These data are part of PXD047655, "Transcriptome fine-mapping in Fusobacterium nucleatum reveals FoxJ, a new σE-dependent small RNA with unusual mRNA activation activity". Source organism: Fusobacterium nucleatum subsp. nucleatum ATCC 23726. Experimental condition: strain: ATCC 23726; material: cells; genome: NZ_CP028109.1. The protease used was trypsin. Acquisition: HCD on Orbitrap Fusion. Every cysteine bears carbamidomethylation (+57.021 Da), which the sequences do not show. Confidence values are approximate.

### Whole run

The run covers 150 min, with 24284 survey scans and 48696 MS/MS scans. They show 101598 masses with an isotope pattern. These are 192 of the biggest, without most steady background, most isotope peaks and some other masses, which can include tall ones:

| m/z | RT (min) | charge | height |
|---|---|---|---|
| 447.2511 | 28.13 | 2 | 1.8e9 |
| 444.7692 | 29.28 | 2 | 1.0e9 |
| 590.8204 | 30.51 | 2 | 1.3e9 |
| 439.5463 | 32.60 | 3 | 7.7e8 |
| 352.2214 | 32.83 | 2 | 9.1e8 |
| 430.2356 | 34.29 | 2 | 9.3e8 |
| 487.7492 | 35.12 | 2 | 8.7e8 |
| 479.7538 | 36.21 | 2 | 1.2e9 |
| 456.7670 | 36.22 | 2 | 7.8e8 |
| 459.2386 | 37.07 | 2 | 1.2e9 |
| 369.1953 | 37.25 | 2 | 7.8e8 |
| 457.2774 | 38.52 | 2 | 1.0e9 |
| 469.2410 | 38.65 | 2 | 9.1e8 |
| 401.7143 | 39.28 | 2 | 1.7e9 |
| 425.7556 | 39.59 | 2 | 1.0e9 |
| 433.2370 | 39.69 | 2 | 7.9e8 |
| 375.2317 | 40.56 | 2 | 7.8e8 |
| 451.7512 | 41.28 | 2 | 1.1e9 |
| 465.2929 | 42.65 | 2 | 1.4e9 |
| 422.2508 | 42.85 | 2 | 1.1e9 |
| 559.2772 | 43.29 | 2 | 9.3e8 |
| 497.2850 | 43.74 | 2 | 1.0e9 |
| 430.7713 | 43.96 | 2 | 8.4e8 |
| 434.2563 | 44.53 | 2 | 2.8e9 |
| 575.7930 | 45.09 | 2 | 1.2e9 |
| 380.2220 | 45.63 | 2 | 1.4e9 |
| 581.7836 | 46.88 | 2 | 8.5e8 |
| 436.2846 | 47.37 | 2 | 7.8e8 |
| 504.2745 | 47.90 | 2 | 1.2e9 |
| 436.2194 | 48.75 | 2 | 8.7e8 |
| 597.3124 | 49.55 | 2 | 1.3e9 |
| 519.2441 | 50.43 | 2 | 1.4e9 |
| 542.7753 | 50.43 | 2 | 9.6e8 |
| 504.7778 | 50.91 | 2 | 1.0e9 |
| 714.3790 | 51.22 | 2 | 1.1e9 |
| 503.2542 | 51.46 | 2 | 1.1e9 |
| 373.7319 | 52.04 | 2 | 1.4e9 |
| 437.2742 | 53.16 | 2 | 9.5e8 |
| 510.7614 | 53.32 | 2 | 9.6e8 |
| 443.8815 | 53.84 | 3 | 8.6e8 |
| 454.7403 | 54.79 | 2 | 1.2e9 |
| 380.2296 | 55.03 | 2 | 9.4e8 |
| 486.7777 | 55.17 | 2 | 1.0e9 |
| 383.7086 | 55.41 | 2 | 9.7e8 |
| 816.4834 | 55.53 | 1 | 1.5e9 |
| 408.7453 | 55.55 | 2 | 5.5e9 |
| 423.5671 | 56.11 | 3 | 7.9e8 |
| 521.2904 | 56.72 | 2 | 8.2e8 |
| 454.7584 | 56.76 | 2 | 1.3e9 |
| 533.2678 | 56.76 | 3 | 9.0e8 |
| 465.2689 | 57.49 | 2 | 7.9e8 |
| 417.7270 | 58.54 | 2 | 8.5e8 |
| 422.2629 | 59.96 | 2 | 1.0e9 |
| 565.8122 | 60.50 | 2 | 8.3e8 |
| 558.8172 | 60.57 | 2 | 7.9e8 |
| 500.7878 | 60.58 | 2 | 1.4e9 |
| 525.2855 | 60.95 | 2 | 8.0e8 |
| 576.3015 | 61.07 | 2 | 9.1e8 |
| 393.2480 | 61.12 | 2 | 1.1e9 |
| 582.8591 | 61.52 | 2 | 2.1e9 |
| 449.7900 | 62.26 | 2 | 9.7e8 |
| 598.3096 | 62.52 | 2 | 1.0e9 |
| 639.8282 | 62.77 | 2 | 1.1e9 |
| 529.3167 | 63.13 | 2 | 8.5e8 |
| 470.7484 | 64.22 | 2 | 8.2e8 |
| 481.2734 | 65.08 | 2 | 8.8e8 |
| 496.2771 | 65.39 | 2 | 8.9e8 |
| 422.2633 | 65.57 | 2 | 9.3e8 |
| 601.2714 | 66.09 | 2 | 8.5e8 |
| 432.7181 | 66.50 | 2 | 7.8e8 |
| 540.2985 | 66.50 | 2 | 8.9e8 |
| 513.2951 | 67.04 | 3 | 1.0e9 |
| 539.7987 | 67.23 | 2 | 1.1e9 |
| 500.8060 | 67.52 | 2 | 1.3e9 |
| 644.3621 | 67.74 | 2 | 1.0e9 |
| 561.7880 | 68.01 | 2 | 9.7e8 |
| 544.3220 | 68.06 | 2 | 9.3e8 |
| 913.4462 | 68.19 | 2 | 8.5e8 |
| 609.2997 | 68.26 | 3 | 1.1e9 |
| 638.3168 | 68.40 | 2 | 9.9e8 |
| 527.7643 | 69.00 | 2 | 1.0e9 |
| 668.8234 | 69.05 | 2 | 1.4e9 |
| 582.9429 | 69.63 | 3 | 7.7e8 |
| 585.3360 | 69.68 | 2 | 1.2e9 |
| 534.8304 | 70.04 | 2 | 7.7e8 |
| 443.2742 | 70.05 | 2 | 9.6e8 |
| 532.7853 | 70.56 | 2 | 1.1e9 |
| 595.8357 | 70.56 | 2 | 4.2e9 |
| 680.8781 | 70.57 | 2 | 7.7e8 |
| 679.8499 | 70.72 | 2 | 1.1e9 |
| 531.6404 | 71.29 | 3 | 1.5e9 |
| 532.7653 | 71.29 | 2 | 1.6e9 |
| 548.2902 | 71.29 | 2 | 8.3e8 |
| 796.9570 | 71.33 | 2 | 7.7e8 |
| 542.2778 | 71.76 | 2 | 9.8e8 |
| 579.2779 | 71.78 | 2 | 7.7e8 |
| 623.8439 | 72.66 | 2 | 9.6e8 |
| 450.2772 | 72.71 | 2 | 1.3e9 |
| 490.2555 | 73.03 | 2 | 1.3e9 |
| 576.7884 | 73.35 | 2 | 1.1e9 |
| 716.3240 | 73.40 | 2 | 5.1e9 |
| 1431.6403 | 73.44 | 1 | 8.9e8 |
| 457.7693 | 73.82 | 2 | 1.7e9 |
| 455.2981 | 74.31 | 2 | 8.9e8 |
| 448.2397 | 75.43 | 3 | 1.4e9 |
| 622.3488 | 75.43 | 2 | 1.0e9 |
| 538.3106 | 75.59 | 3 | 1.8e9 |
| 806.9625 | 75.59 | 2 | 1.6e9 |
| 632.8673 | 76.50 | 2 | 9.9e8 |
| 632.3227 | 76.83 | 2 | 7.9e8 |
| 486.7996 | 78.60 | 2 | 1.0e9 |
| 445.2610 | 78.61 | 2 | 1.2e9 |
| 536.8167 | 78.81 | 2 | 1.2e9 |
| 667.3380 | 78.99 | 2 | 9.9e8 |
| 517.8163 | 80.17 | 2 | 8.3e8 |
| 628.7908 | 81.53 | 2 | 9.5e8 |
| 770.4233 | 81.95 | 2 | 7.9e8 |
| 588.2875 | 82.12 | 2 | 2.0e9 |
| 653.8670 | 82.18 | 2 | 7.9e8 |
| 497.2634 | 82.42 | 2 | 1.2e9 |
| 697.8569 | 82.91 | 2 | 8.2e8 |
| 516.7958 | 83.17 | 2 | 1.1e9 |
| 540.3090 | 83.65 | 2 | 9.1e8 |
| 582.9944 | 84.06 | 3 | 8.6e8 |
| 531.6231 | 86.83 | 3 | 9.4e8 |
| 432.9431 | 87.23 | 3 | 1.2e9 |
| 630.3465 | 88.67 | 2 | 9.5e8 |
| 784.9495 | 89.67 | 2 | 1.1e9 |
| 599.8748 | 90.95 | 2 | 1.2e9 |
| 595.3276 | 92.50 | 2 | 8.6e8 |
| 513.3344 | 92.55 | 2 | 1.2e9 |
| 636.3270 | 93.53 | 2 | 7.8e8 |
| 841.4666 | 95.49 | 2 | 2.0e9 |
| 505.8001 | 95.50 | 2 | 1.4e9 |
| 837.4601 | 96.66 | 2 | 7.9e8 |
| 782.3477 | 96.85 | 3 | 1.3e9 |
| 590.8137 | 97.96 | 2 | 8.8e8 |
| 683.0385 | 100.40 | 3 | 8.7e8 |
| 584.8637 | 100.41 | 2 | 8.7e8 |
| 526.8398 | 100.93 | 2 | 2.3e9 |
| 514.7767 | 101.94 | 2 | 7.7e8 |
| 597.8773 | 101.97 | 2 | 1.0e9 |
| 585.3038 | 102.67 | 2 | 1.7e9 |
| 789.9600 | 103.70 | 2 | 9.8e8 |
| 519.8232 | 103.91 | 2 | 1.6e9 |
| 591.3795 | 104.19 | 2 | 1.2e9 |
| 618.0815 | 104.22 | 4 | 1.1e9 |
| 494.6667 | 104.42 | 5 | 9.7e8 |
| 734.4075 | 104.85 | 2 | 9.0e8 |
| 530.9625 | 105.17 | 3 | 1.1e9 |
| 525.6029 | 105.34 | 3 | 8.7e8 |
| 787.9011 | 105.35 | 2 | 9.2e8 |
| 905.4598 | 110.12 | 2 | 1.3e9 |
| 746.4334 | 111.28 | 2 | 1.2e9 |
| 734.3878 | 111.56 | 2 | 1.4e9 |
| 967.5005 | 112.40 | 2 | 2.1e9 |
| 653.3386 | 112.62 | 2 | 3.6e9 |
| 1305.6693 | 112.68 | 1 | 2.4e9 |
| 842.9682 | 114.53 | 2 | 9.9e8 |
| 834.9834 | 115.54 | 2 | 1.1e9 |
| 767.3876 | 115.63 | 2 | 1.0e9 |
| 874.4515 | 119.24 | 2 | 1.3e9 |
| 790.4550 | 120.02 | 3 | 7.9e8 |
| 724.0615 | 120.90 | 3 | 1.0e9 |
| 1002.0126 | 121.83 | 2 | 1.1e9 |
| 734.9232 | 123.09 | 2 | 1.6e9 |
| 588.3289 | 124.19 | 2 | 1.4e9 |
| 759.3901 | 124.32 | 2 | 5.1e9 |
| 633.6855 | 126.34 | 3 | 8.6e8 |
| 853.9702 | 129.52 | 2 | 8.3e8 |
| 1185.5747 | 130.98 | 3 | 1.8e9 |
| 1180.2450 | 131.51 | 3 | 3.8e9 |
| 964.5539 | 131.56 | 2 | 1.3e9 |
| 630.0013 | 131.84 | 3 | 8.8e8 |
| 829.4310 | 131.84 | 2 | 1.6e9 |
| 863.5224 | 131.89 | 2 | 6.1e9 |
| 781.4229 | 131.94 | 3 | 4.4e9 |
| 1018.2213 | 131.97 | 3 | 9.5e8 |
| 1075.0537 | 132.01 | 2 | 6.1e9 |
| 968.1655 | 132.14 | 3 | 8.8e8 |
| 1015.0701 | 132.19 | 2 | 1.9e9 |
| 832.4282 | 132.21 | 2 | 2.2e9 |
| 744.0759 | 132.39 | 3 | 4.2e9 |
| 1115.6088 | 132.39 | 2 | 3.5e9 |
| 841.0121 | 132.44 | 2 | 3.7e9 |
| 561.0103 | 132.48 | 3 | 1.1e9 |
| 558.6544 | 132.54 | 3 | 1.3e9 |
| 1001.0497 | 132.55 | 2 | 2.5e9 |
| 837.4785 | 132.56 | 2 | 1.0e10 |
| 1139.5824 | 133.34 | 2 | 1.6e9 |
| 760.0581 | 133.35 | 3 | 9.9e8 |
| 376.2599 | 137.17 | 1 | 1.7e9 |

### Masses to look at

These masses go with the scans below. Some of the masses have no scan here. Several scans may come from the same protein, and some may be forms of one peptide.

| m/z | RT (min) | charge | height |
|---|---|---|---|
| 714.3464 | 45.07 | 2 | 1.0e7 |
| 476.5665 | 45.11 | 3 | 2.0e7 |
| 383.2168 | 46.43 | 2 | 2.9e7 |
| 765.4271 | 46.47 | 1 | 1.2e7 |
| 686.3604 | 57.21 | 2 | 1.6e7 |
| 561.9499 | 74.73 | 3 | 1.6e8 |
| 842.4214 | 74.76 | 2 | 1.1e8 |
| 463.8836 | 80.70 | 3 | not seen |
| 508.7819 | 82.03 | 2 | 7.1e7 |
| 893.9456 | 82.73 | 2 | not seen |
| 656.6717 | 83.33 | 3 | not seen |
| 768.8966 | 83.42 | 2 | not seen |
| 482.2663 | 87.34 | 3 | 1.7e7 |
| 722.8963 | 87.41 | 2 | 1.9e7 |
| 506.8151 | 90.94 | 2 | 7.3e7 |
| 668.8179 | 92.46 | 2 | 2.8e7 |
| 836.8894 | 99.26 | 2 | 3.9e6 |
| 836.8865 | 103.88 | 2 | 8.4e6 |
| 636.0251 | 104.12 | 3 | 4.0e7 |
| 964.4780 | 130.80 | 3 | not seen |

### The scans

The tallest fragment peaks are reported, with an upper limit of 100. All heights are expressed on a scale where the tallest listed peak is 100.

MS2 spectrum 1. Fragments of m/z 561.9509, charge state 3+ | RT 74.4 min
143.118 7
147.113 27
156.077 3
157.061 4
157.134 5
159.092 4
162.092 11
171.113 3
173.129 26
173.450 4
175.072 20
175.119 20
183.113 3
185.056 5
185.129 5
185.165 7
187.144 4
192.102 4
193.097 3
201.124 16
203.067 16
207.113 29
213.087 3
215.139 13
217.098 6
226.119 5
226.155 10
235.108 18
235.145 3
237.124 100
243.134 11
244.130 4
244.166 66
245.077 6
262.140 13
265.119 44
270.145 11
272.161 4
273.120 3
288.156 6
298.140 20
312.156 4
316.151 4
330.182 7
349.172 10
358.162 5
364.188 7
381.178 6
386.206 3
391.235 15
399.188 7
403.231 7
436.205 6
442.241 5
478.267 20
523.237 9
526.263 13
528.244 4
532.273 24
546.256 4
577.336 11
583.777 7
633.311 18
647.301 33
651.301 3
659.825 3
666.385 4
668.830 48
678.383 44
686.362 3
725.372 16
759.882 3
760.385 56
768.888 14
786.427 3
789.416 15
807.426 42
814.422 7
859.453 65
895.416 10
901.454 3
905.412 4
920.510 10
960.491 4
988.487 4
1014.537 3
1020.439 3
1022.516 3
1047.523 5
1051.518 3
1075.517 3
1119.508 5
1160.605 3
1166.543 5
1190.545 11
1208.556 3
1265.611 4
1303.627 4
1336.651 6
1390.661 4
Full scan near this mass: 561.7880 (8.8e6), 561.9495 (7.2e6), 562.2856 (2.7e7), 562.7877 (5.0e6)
Assigned peaks: y_1 147.113; a_2 207.113; b_2-H2O 217.098; b_2 235.108; y_2-H2O 244.130; y_2 262.140; internal-SIA 272.161; b_3-H2O 330.182; y_3 349.172; y_4 436.205; internal-AVDR 442.241; y_5 523.237; y_9++ 526.263; y_10++ 583.777; y_11++ 633.311; y_6 651.301; b_12-NH3++ 659.825; y_12++ 668.830; y_13++ 725.372; y_14-H2O++ 759.882; y_14++ 768.888; y_8 895.416; y_9 1051.518; y_10 1166.543; y_11 1265.611; y_12 1336.651
Best candidate: FSIAVDRPFQSSSDK
Est. probability: 99%
From: Single-stranded DNA-binding protein (ssb, Q8RE26)

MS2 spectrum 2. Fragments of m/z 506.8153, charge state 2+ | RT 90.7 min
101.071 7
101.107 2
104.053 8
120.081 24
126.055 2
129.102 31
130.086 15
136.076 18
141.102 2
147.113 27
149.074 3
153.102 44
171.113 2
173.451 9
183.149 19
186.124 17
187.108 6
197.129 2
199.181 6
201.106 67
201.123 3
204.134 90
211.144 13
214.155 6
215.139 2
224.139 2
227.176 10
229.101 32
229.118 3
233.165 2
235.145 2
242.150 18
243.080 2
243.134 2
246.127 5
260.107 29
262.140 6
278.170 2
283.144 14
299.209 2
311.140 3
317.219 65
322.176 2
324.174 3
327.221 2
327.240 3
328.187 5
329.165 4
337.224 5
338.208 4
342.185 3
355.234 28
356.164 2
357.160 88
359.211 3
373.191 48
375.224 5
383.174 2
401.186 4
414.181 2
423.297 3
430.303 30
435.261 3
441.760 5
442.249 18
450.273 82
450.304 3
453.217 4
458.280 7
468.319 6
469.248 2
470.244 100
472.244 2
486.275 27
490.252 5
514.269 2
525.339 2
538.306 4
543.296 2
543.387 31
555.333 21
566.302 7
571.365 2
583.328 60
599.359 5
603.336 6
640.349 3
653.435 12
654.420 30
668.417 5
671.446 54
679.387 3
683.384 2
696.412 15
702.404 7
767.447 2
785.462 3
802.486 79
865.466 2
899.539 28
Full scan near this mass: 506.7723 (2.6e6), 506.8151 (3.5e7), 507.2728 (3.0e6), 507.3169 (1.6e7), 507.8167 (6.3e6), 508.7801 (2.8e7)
Assigned peaks: Q immonium 101.071; K immonium 101.107; M immonium 104.053; y_1-H2O 129.102; y_1-NH3 130.086; y_1 147.113; internal-IG 171.113; a_2 183.149; y_2-H2O 186.124; y_2-NH3 187.108; internal-LI-CO 199.181; internal-PM-CO 201.106; y_2 204.134; b_2 211.144; internal-QL-CO 214.155; internal-LI 227.176; internal-PM 229.101; internal-QL 242.150; internal-MQ 260.107; y_3-H2O 299.209; y_3 317.219; b_3-H2O 324.174; b_3 342.185; internal-QLI 355.234; internal-PMQ 357.160; internal-MQL 373.191; y_4 430.303; y_8-NH3++ 441.760; a_4 442.249; y_8++ 450.273; b_4-NH3 453.217; internal-QLII 468.319; b_4 470.244; internal-MQLI 486.275; y_5 543.387; a_5 555.333; b_5-NH3 566.302; b_5 583.328; y_6-NH3 654.420; a_6 668.417; y_6 671.446; b_6-NH3 679.387; b_6 696.412; y_7-NH3 785.462; y_7 802.486; y_8 899.539
Best candidate: IPMQLIIGK
Est. probability: 99%
From: Threonine--tRNA ligase (thrS, Q8RFS6)

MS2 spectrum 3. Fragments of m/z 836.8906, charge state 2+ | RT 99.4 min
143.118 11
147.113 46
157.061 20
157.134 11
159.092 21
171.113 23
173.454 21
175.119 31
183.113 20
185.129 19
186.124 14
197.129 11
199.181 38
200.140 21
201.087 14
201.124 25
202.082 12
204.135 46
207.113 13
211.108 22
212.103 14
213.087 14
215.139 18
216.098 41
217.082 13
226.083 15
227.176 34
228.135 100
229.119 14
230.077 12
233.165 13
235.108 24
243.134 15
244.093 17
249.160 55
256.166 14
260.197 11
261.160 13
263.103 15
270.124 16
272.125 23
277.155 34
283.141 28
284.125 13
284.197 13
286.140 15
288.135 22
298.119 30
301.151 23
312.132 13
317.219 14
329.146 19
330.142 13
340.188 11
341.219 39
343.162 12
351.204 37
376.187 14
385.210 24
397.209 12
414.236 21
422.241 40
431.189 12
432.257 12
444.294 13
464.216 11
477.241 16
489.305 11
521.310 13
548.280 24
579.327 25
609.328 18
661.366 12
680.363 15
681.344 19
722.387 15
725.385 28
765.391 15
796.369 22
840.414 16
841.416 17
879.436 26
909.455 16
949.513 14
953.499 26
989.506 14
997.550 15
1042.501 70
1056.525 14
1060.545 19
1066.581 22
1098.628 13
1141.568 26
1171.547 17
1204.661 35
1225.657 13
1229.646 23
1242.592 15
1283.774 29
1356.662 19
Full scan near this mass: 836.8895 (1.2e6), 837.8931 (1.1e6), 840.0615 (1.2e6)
Assigned peaks: y_1 147.113; y_2-H2O 186.124; b_2 202.082; y_2 204.135; b_3-H2O 312.132; b_3 330.142; y_3 351.204; y_4 422.241; b_4 431.189; y_5 521.310; y_6 681.344; y_7 796.369; y_8 909.455; y_9 1056.525; y_10 1171.547; y_11 1242.592
Best candidate: NSQTADFIN[+0.9840]CVAFGK
Est. probability: 99%
From: Single-stranded DNA-binding protein (ssb, Q8RE26)

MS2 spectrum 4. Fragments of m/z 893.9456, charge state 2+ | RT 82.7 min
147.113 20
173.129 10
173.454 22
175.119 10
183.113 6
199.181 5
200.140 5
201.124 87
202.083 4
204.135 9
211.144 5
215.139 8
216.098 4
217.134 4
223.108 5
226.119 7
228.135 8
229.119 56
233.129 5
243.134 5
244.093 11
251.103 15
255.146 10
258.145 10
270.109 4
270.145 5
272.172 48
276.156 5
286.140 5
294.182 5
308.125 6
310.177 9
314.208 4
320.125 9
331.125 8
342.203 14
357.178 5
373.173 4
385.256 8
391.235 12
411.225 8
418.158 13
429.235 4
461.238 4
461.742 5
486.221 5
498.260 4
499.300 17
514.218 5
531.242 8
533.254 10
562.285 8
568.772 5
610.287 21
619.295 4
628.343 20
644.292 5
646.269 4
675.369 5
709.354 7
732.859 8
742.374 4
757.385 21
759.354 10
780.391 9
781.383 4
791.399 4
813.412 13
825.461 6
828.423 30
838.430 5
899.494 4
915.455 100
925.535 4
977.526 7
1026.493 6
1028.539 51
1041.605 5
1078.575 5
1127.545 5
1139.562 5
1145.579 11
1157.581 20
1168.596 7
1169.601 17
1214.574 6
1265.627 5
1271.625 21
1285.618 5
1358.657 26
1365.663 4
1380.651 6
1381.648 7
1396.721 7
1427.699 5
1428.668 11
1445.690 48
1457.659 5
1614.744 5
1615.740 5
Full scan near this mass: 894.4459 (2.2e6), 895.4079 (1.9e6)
Assigned peaks: y_1 175.119; internal-NI-CO 200.140; a_2 201.124; internal-SN 202.083; internal-IP 211.144; internal-EI-CO 215.139; internal-NE-CO 216.098; internal-NI 228.135; b_2 229.119; internal-EI 243.134; internal-NE 244.093; y_2-NH3 255.146; y_2 272.172; a_3 314.208; internal-SNE 331.125; b_3 342.203; internal-NEI 357.178; y_3 385.256; b_4-H2O 411.225; internal-SSNE 418.158; b_4 429.235; internal-EENI 486.221; b_5-H2O 498.260; y_4 499.300; y_5 628.343; y_6 757.385; b_7 759.354; y_7 828.423; y_8 915.455; y_9 1028.539; y_10-H2O 1139.562; y_10 1157.581; y_11 1271.625; y_12 1358.657; y_13-NH3 1428.668; y_13 1445.690
Best candidate: DIISSNEISAEENIPR
Est. probability: 99%
From: Transcriptional regulator, Rrf2 family (HMPREF0397_1568, D5RED3)

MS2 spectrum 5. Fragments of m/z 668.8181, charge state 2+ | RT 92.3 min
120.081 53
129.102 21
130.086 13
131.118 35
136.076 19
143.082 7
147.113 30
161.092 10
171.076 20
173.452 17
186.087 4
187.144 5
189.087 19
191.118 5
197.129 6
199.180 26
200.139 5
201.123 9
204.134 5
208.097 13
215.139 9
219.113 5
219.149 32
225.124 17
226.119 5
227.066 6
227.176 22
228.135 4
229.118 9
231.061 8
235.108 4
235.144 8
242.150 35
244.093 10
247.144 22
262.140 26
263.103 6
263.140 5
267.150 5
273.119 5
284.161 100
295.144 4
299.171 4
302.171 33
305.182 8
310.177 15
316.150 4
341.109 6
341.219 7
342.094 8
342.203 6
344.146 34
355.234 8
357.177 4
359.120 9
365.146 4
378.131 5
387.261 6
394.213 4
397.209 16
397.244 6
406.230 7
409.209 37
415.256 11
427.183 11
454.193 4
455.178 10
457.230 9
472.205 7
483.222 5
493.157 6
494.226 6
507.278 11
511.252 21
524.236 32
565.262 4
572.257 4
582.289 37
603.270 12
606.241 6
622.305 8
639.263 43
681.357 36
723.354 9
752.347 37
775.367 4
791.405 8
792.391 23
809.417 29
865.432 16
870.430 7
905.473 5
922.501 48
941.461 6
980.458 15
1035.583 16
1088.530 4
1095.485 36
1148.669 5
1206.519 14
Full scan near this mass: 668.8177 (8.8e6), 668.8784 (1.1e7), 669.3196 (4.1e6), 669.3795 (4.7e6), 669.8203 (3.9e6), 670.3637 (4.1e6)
Assigned peaks: F immonium 120.081; y_1-H2O 129.102; y_1-NH3 130.086; y_1 147.113; b_2-NH3 225.124; b_2 242.150; y_2 262.140; internal-DLL 342.203; internal-DDL 344.146; b_3 357.177; internal-QDD 359.120; internal-DDF 378.131; y_3 409.209; b_4-H2O 454.193; b_4-NH3 455.178; internal-DDLL 457.230; b_4 472.205; internal-DDFD 493.157; y_4 524.236; y_10-H2O++ 603.270; y_5 639.263; y_6 752.347; y_7 865.432; y_8 980.458; y_9 1095.485; y_10-NH3 1206.519
Best candidate: IQDDLLDDFDK
Est. probability: 99%
From: Transcriptional regulator, Rrf2 family (HMPREF0397_1568, D5RED3)
Probable co-eluting peptide: STLLLQVANSYK (2+), giving b_2 189.087; b_3 302.171; y_2 310.177; y_3 397.209; b_4 415.256; y_4 511.252; y_5 582.289; y_6 681.357; y_7 809.417; y_8 922.501; y_9 1035.583; y_10 1148.669

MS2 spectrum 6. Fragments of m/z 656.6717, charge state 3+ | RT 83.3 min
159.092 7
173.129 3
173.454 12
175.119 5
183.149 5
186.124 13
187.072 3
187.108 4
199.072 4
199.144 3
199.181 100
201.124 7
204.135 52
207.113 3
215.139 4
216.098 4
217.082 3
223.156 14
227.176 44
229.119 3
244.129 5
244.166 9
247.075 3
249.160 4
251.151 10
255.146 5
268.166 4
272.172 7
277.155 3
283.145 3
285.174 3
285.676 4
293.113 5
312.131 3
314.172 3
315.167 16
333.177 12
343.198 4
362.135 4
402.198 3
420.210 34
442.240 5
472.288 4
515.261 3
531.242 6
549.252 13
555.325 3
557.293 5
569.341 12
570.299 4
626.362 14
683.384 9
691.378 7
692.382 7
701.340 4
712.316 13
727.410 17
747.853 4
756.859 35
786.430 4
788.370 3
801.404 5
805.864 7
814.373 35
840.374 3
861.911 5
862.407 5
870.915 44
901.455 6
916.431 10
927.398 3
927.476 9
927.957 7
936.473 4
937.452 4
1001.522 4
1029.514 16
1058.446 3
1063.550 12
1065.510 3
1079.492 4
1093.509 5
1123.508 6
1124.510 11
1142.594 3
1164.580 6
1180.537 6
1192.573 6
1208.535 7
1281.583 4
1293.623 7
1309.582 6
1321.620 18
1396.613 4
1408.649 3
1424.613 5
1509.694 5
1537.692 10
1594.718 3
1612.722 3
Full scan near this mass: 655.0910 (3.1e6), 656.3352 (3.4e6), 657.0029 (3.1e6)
Assigned peaks: y_2-H2O 186.124; internal-EG 187.072; y_2-NH3 187.108; internal-ES-H2O 199.072; a_2 199.181; internal-LN[+0.9840]-CO 201.124; y_2 204.135; internal-SQ 216.098; internal-ES 217.082; b_2 227.176; internal-LN[+0.9840] 229.119; internal-YE 293.113; y_3-H2O 315.167; y_3 333.177; y_4-H2O 402.198; y_4 420.210; internal-LN[+0.9840]GR 442.240; y_5-H2O 531.242; y_5 549.252; y_6 712.316; y_13-H2O++ 747.853; y_13++ 756.859; y_14-NH3++ 805.864; y_14++ 814.373; y_7 840.374; y_15-H2O++ 861.911; y_15-NH3++ 862.407; y_15++ 870.915; y_8 927.398; y_9 1058.446; y_11-H2O 1281.583
Best candidate: ILLN[+0.9840]GRLQMSQYESEGK with an M+1 precursor
Est. probability: 90%
From: Single-stranded DNA-binding protein (ssb, Q8RE26)

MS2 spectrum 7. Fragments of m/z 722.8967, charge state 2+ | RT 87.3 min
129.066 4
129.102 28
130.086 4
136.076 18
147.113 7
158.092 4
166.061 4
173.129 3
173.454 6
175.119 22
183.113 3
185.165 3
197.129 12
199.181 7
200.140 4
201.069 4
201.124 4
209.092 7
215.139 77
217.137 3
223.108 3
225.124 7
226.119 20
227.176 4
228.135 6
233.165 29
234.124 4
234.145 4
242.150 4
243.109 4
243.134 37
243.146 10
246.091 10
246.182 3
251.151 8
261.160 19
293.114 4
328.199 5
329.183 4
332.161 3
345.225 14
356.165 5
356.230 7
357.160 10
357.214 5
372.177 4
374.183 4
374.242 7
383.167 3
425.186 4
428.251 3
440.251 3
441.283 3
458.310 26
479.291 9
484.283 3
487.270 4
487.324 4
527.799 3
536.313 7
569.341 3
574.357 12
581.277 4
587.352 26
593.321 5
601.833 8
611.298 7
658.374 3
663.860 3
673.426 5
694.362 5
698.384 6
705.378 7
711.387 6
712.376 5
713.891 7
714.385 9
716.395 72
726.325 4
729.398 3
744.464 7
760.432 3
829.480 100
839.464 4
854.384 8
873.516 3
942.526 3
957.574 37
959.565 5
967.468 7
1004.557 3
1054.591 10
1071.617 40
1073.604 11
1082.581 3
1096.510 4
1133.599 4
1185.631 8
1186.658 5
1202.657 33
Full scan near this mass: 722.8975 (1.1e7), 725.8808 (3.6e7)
Assigned peaks: y_1-NH3 158.092; y_1 175.119; a_2 215.139; b_2-H2O 225.124; b_2 243.134; internal-NK 243.146; internal-MN 246.091; y_3-NH3 328.199; y_3 345.225; b_3-H2O 356.165; internal-NKL 356.230; internal-LEE 372.177; y_4-NH3 441.283; y_4 458.310; y_8++ 479.291; internal-IMNK 487.270; y_9-NH3++ 527.799; y_9++ 536.313; y_5-H2O 569.341; y_5 587.352; y_10-NH3++ 593.321; y_10++ 601.833; y_11++ 658.374; y_6-H2O 698.384; b_6-H2O 711.387; b_6-NH3 712.376; p-H2O++ 713.891; p-NH3++ 714.385; y_6 716.395; b_6 729.398; y_7 829.480; y_8 957.574; y_9-NH3 1054.591; y_9 1071.617; y_10-NH3 1185.631; y_10 1202.657
Best candidate: EIMNKLEELGIR
Est. probability: 99%
From: Threonine--tRNA ligase (thrS, Q8RFS6)

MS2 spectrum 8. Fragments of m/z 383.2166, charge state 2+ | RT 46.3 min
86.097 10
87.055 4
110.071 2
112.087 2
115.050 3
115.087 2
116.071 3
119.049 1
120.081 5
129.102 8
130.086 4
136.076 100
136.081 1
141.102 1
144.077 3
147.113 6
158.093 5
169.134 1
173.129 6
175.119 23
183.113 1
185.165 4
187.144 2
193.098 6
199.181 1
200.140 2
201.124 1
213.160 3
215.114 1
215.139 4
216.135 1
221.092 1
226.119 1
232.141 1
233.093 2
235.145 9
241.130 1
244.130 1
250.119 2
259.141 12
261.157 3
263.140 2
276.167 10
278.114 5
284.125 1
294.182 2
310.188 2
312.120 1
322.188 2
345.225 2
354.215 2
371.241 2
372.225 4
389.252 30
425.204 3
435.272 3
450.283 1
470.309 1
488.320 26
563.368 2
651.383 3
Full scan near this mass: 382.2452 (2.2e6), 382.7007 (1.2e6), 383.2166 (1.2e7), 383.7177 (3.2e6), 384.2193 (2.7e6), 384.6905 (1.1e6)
Assigned peaks: L/I immonium 86.097; a_2 87.055; R-NH3 immonium 112.087; b_2 115.050; Y immonium 136.076; y_1-NH3 158.093; y_1 175.119; internal-VL-CO 185.165; internal-LT-CO 187.144; internal-GY-CO 193.098; internal-VL 213.160; internal-LT 215.139; internal-GY 221.092; internal-YV-CO 235.145; a_3 250.119; y_2-NH3 259.141; internal-YV 263.140; y_2 276.167; b_3 278.114; y_3-H2O 371.241; y_3-NH3 372.225; y_3 389.252; y_4-H2O 470.309; y_4 488.320; y_5 651.383
Best candidate: GGYVLTR
Est. probability: 98%
From: Transcriptional regulator, Rrf2 family (HMPREF0397_1568, D5RED3)

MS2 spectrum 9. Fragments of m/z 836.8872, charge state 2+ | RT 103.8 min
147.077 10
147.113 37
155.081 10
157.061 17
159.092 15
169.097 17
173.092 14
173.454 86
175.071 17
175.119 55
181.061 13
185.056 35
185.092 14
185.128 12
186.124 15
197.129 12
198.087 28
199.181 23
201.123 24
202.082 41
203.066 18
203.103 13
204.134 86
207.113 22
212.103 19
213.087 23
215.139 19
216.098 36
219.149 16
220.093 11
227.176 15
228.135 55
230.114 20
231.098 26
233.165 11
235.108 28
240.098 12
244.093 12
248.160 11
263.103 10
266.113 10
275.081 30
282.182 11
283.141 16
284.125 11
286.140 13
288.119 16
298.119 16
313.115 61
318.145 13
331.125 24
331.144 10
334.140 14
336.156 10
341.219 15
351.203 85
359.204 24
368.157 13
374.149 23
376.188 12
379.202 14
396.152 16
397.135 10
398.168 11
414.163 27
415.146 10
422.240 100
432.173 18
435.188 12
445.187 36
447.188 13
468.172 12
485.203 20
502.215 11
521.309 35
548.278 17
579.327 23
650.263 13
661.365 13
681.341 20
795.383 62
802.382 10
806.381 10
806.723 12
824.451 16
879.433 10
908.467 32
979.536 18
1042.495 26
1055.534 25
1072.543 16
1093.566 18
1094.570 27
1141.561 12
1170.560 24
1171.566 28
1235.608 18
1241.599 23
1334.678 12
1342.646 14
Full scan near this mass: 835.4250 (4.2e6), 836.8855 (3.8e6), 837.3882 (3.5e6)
The same precursor as scan 3, but 4 min later. A modification may sit on another residue here, which would move the fragments between the two sites. Shared peaks include that scan's y_1, y_2, y_3, y_4, y_5 and y_6.
Assigned peaks: y_1 147.113; a_2 175.071; b_2-H2O 185.056; y_2-H2O 186.124; b_2 203.066; y_2 204.134; internal-TAD 288.119; b_3-H2O 313.115; b_3 331.125; internal-CVA 331.144; internal-ADF 334.140; y_3 351.203; internal-NCV 374.149; internal-DFI 376.188; b_4-H2O 414.163; b_4-NH3 415.146; y_4 422.240; b_4 432.173; internal-TADF 435.188; internal-NCVA 445.187; b_5-H2O 485.203; y_5 521.309; y_6 681.341; y_7 795.383; y_8 908.467; y_9 1055.534; y_10 1170.560; y_10 iso1 1171.566; y_11 1241.599; y_12 1342.646
Best candidate: N[+0.9840]SQTADFINCVAFGK
Est. probability: 98%
From: Single-stranded DNA-binding protein (ssb, Q8RE26)

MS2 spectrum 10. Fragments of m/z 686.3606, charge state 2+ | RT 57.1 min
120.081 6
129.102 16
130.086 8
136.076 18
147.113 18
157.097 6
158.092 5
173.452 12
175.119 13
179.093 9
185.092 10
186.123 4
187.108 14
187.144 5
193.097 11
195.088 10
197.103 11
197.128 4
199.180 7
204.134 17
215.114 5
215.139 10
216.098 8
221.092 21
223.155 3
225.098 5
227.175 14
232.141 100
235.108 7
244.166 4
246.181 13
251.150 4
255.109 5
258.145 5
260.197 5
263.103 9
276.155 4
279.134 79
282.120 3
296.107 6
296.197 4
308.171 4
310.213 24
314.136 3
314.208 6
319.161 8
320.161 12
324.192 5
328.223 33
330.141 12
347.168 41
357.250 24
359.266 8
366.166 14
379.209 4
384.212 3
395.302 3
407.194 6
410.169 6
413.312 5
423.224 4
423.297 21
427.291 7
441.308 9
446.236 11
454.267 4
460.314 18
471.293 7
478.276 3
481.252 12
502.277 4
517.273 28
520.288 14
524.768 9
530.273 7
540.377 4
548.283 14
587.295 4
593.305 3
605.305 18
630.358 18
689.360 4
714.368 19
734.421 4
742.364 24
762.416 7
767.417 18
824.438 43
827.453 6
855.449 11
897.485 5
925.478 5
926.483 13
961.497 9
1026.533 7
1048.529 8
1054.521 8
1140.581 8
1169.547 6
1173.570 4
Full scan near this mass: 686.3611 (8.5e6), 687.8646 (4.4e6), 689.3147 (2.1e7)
Assigned peaks: none made
Best candidate: no reliable match

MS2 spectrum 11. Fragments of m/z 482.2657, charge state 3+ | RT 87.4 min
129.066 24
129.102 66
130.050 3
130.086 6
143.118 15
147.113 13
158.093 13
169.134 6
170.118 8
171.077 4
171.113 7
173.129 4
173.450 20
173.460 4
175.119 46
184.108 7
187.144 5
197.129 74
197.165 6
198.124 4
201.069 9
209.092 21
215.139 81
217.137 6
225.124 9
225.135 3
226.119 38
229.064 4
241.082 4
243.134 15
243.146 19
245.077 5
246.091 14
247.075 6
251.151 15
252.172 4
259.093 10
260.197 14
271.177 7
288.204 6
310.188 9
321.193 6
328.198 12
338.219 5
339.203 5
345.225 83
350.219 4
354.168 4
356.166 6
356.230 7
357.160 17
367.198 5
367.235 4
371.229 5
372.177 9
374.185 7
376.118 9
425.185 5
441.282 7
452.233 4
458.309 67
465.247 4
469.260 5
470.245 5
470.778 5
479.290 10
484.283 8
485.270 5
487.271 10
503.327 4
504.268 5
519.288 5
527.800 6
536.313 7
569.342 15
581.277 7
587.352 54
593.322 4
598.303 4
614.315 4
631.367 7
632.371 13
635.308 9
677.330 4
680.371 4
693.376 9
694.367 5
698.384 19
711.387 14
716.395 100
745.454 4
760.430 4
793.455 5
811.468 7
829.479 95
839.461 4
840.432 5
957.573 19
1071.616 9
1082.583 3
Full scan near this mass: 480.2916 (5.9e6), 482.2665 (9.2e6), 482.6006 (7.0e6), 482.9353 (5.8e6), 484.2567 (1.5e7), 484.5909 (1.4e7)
Same neutral mass as scan 7, at another charge and at about the same time. The peaks in common include scan 7's y_4, y_5, y_6, y_7, y_8, y_8++, y_9 and y_9++.
Assigned peaks: internal-LG-CO 143.118; y_1-NH3 158.093; internal-LG 171.113; y_1 175.119; a_2 215.139; b_2-H2O 225.124; internal-EE-H2O 241.082; b_2 243.134; internal-NK 243.146; internal-MN 246.091; internal-EE 259.093; y_2-NH3 271.177; y_2 288.204; y_3-NH3 328.198; y_3 345.225; internal-LEE-H2O 354.168; b_3-H2O 356.166; internal-NKL 356.230; internal-KLE 371.229; internal-LEE 372.177; internal-MNK 374.185; y_4-NH3 441.282; y_4 458.309; y_8-NH3++ 470.778; y_8++ 479.290; internal-NKLE 485.270; internal-IMNK 487.271; y_9-NH3++ 527.800; y_9++ 536.313; y_5-H2O 569.342; y_5 587.352; y_10-NH3++ 593.322; b_5-H2O 598.303; y_6-H2O 698.384; b_6-H2O 711.387; y_6 716.395; y_7-H2O 811.468; y_7 829.479; b_7-H2O 840.432; y_8 957.573; y_9 1071.616
Best candidate: EIMNKLEELGIR
Est. probability: 99%
From: Threonine--tRNA ligase (thrS, Q8RFS6)
Probable co-eluting peptide: LHVDETLMDELK (3+), giving y_1 147.113; b_2 251.151; y_2 260.197; b_3 350.219; b_4 465.247; y_4 504.268; y_5 635.308

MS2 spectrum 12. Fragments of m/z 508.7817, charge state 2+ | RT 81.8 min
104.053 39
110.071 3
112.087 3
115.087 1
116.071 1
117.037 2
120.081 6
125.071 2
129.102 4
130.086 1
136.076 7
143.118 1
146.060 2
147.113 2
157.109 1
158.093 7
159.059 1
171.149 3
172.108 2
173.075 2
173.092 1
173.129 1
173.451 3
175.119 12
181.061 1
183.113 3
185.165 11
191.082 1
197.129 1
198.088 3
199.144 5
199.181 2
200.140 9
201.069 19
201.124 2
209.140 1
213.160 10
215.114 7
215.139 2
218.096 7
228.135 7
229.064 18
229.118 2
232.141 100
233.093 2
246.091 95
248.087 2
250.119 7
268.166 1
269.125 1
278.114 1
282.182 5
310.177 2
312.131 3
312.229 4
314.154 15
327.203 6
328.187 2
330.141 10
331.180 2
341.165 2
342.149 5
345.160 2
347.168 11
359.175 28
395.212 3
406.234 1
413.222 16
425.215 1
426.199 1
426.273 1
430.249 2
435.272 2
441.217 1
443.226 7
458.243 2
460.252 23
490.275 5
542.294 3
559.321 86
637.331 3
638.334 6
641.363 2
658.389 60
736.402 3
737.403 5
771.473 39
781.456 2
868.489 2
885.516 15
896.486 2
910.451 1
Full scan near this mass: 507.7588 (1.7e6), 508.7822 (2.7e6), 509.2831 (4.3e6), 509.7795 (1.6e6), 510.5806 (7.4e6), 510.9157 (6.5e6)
Assigned peaks: M immonium 104.053; R-NH3 immonium 112.087; y_1-H2O 157.109; y_1-NH3 158.093; internal-VV-CO 171.149; y_1 175.119; internal-LV-CO 185.165; internal-VV 199.144; internal-NL-CO 200.140; internal-LN[+0.9840]-CO 201.124; internal-LV 213.160; y_2-NH3 215.114; a_2 218.096; internal-NL 228.135; b_2-NH3 229.064; internal-LN[+0.9840] 229.118; y_2 232.141; b_2 246.091; internal-LVV 312.229; internal-NLV 327.203; internal-VLN[+0.9840] 328.187; y_3-NH3 330.141; a_3 331.180; b_3-H2O 341.165; b_3-NH3 342.149; y_3 347.168; b_3 359.175; internal-NLVV 426.273; a_4 430.249; b_4-NH3 441.217; y_4-NH3 443.226; b_4 458.243; y_4 460.252; y_5-NH3 542.294; y_5 559.321; y_6-NH3 641.363; y_6 658.389; y_7 771.473; y_8-NH3 868.489; y_8 885.516
Best candidate: MNLVVLN[+0.9840]GR
Est. probability: 50%
Runners-up: MNIVVLN[+0.9840]GR, probability 50%
From: Single-stranded DNA-binding protein (ssb, Q8RE26)

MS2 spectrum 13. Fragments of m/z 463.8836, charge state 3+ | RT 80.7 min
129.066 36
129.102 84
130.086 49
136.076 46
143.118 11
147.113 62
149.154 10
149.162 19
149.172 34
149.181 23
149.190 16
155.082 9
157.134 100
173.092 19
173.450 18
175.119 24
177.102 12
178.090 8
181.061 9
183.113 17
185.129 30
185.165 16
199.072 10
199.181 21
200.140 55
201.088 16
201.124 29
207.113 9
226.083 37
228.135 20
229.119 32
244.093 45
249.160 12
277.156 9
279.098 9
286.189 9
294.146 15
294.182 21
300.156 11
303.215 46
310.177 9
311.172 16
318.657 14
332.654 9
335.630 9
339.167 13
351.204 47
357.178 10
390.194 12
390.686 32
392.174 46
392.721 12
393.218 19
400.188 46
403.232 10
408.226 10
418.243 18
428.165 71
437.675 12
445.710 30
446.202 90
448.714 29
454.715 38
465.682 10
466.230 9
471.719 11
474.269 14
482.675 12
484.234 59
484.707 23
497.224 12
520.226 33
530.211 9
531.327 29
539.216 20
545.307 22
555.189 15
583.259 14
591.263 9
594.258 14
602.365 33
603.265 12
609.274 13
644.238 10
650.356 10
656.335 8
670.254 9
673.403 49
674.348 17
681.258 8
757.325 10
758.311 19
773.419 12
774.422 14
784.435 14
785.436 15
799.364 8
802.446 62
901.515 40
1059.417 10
Assigned peaks: none made
Best candidate: no peptide assigned

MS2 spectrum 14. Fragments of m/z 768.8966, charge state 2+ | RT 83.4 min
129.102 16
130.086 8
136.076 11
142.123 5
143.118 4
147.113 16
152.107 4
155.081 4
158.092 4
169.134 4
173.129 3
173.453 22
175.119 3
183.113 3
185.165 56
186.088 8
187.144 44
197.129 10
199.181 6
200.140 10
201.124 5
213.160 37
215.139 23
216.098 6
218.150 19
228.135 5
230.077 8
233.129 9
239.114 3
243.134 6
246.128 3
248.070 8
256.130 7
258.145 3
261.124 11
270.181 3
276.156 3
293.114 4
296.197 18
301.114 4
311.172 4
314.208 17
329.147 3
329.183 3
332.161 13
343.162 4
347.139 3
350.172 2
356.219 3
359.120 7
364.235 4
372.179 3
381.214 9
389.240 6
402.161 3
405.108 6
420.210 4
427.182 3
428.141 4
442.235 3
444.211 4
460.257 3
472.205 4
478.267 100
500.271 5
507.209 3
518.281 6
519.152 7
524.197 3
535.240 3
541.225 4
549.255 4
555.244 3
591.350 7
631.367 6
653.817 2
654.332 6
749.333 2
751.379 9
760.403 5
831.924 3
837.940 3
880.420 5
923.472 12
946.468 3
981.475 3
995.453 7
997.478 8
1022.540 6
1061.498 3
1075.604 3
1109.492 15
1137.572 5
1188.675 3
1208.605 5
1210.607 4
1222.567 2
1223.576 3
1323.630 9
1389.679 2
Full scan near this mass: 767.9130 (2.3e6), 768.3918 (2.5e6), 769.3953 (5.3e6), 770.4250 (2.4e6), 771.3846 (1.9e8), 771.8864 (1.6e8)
Assigned peaks: y_1-H2O 129.102; y_1-NH3 130.086; Y immonium 136.076; y_1 147.113; a_2 185.165; internal-LT-CO 187.144; internal-LT-H2O 197.129; y_2-H2O 200.140; y_2-NH3 201.124; b_2 213.160; internal-LT 215.139; y_2 218.150; internal-LN 228.135; internal-ND 230.077; internal-PY-CO 233.129; internal-PY 261.124; b_3-H2O 296.197; internal-TLN-H2O 311.172; b_3 314.208; internal-TLN 329.183; internal-PYA 332.161; internal-LND 343.162; internal-NDE 359.120; y_3 381.214; internal-DEC 405.108; internal-TLND 444.211; y_4-H2O 460.257; internal-LNDE 472.205; y_4 478.267; internal-NDEC 519.152; y_5 591.350; y_6 751.379; y_7 880.420; y_8 995.453; y_9 1109.492; b_10-H2O 1137.572; y_10 1222.567; y_10 iso1 1223.576; y_11 1323.630; b_12 1389.679
Best candidate: VLTLNDECIPYAK with an M+1 precursor
Est. probability: 99%
From: Threonine--tRNA ligase (thrS, Q8RFS6)

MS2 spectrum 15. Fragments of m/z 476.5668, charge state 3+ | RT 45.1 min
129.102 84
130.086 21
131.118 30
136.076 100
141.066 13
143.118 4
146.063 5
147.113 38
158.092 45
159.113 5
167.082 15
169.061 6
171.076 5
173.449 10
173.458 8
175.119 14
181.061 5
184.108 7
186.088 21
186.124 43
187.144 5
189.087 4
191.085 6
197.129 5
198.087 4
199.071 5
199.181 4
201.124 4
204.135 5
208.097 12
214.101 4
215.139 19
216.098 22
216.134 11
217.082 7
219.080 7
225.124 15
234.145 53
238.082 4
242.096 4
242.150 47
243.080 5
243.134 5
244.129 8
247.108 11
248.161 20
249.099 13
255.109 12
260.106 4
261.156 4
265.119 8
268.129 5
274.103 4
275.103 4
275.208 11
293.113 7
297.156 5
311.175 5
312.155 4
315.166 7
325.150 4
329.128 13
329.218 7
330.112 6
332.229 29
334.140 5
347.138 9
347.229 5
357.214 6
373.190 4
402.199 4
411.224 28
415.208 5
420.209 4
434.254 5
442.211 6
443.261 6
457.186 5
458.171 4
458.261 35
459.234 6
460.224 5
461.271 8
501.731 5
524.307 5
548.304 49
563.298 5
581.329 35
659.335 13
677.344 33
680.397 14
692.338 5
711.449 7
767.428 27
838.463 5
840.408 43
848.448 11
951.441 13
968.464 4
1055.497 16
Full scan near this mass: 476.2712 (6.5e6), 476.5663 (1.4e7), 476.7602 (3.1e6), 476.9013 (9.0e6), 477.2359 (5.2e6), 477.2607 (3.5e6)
Assigned peaks: y_1-H2O 129.102; y_1-NH3 130.086; Y immonium 136.076; y_1 147.113; b_2-NH3 225.124; b_2 242.150; internal-SEG 274.103; y_2 275.208; internal-EGK-H2O 297.156; internal-EGK 315.166; internal-QMS-H2O 329.128; y_3 332.229; internal-QMS 347.138; b_3 373.190; internal-SEGK 402.199; b_4-H2O 442.211; y_4-H2O 443.261; b_4 460.224; y_4 461.271; y_5 548.304; y_6-H2O 659.335; y_6 677.344; y_7 840.408; y_8-NH3 951.441; y_8 968.464; y_9 1055.497
Best candidate: LQMSQYESEGKK
Est. probability: 99%
From: Single-stranded DNA-binding protein (ssb, Q8RE26)

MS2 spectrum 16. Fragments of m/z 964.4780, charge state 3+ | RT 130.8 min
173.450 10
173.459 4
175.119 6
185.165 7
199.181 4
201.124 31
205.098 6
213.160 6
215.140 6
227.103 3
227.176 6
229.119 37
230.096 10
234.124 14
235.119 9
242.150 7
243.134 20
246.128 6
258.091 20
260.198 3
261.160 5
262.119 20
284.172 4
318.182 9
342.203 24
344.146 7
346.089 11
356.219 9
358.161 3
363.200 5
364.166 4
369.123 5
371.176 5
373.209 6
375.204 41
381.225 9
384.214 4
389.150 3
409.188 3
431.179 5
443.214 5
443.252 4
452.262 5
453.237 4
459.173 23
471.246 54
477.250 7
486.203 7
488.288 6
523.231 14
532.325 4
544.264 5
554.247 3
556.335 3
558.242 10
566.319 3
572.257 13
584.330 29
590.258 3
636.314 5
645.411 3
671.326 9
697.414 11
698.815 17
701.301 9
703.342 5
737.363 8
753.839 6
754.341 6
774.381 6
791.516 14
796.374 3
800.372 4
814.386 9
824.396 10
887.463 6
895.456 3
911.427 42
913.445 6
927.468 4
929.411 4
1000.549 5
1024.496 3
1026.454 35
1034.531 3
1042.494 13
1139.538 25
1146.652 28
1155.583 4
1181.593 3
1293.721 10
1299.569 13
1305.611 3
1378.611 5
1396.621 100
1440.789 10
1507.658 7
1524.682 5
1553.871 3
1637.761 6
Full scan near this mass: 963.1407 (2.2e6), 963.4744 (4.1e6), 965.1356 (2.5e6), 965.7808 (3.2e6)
Assigned peaks: y_1 175.119; internal-IV-CO 185.165; internal-II-CO 199.181; a_2 201.124; internal-IV 213.160; internal-TI 215.140; internal-II 227.176; b_2 229.119; internal-PC-CO 230.096; internal-LQ 242.150; internal-IE 243.134; internal-PC 258.091; y_4++ 262.119; b_3 342.203; internal-IDD 344.146; internal-DDD 346.089; internal-IIE 356.219; y_3 363.200; internal-PCI 371.176; internal-CID 389.150; internal-DDIV 443.214; a_4 443.252; b_4-H2O 453.237; internal-IDDD 459.173; b_4 471.246; internal-PCID 486.203; y_4 523.231; a_5 556.335; b_5-H2O 566.319; b_5 584.330; y_5 636.314; b_6 697.414; y_12++ 698.815; y_6 737.363; y_13-H2O++ 753.839; y_13-H2O++ iso1 754.341; y_7 824.396; y_8 911.427; b_8 927.468; y_9 1026.454; b_9 1042.494; y_10 1139.538; b_10 1155.583; y_11 1299.569; y_12-H2O 1378.611; y_12 1396.621; y_13-NH3 1507.658; y_13 1524.682; y_14 1637.761
Best candidate: DIIEIIDDDIVLQPCIDSSTICSTR
Est. probability: 90%
From: Transcriptional regulator, Rrf2 family (HMPREF0397_1568, D5RED3)
Probable co-eluting peptide: NFLLFFPEEPHLALLK (2+), giving y_2 260.198; b_3 375.204; b_4 488.288; y_7 791.516; y_10 1146.652; y_11 1293.721; y_12 1440.789; y_13 1553.871

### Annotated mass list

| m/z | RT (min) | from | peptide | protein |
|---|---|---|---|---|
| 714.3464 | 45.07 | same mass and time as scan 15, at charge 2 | LQMSQYESEGKK | ssb |
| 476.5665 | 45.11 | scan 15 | LQMSQYESEGKK | ssb |
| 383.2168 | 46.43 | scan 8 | GGYVLTR | Transcriptional regulator, Rrf2 family (D5RED3) |
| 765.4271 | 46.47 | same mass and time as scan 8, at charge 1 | GGYVLTR | Transcriptional regulator, Rrf2 family (D5RED3) |
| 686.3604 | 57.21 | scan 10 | no label | - |
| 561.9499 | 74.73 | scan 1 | FSIAVDRPFQSSSDK | ssb |
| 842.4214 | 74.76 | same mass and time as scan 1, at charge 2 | FSIAVDRPFQSSSDK | ssb |
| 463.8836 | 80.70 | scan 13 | no label | - |
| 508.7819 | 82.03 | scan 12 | MNLVVLN[+0.9840]GR (I or L uncertain) | ssb |
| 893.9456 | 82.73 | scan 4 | DIISSNEISAEENIPR | Transcriptional regulator, Rrf2 family (D5RED3) |
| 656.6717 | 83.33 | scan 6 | ILLN[+0.9840]GRLQMSQYESEGK with an M+1 precursor | ssb |
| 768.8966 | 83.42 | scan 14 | VLTLNDECIPYAK with an M+1 precursor | thrS |
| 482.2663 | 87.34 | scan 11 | EIMNKLEELGIR | thrS |
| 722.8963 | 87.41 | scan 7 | EIMNKLEELGIR | thrS |
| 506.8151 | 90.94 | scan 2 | IPMQLIIGK | thrS |
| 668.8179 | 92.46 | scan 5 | IQDDLLDDFDK | Transcriptional regulator, Rrf2 family (D5RED3) |
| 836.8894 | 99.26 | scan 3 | NSQTADFIN[+0.9840]CVAFGK | ssb |
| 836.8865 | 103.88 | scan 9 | N[+0.9840]SQTADFINCVAFGK | ssb |
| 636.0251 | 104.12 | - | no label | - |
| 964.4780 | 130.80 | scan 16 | DIIEIIDDDIVLQPCIDSSTICSTR | Transcriptional regulator, Rrf2 family (D5RED3) |

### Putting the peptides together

- Scans 1, 3, 6, 9, 12 and 15: 5 peptides of Single-stranded DNA-binding protein (ssb, Q8RE26). These scans cover residues 1-9, 28-57 and 72-89 of its 154 residues.
- Scans 2, 7, 11 and 14: 3 peptides of Threonine--tRNA ligase (thrS, Q8RFS6). These scans cover residues 525-549 and 572-580 of its 620 residues.
- Scans 4, 5, 8 and 16: 4 peptides of Transcriptional regulator, Rrf2 family (HMPREF0397_1568, D5RED3). These scans cover residues 24-39, 63-69, 78-102 and 115-125 of its 140 residues.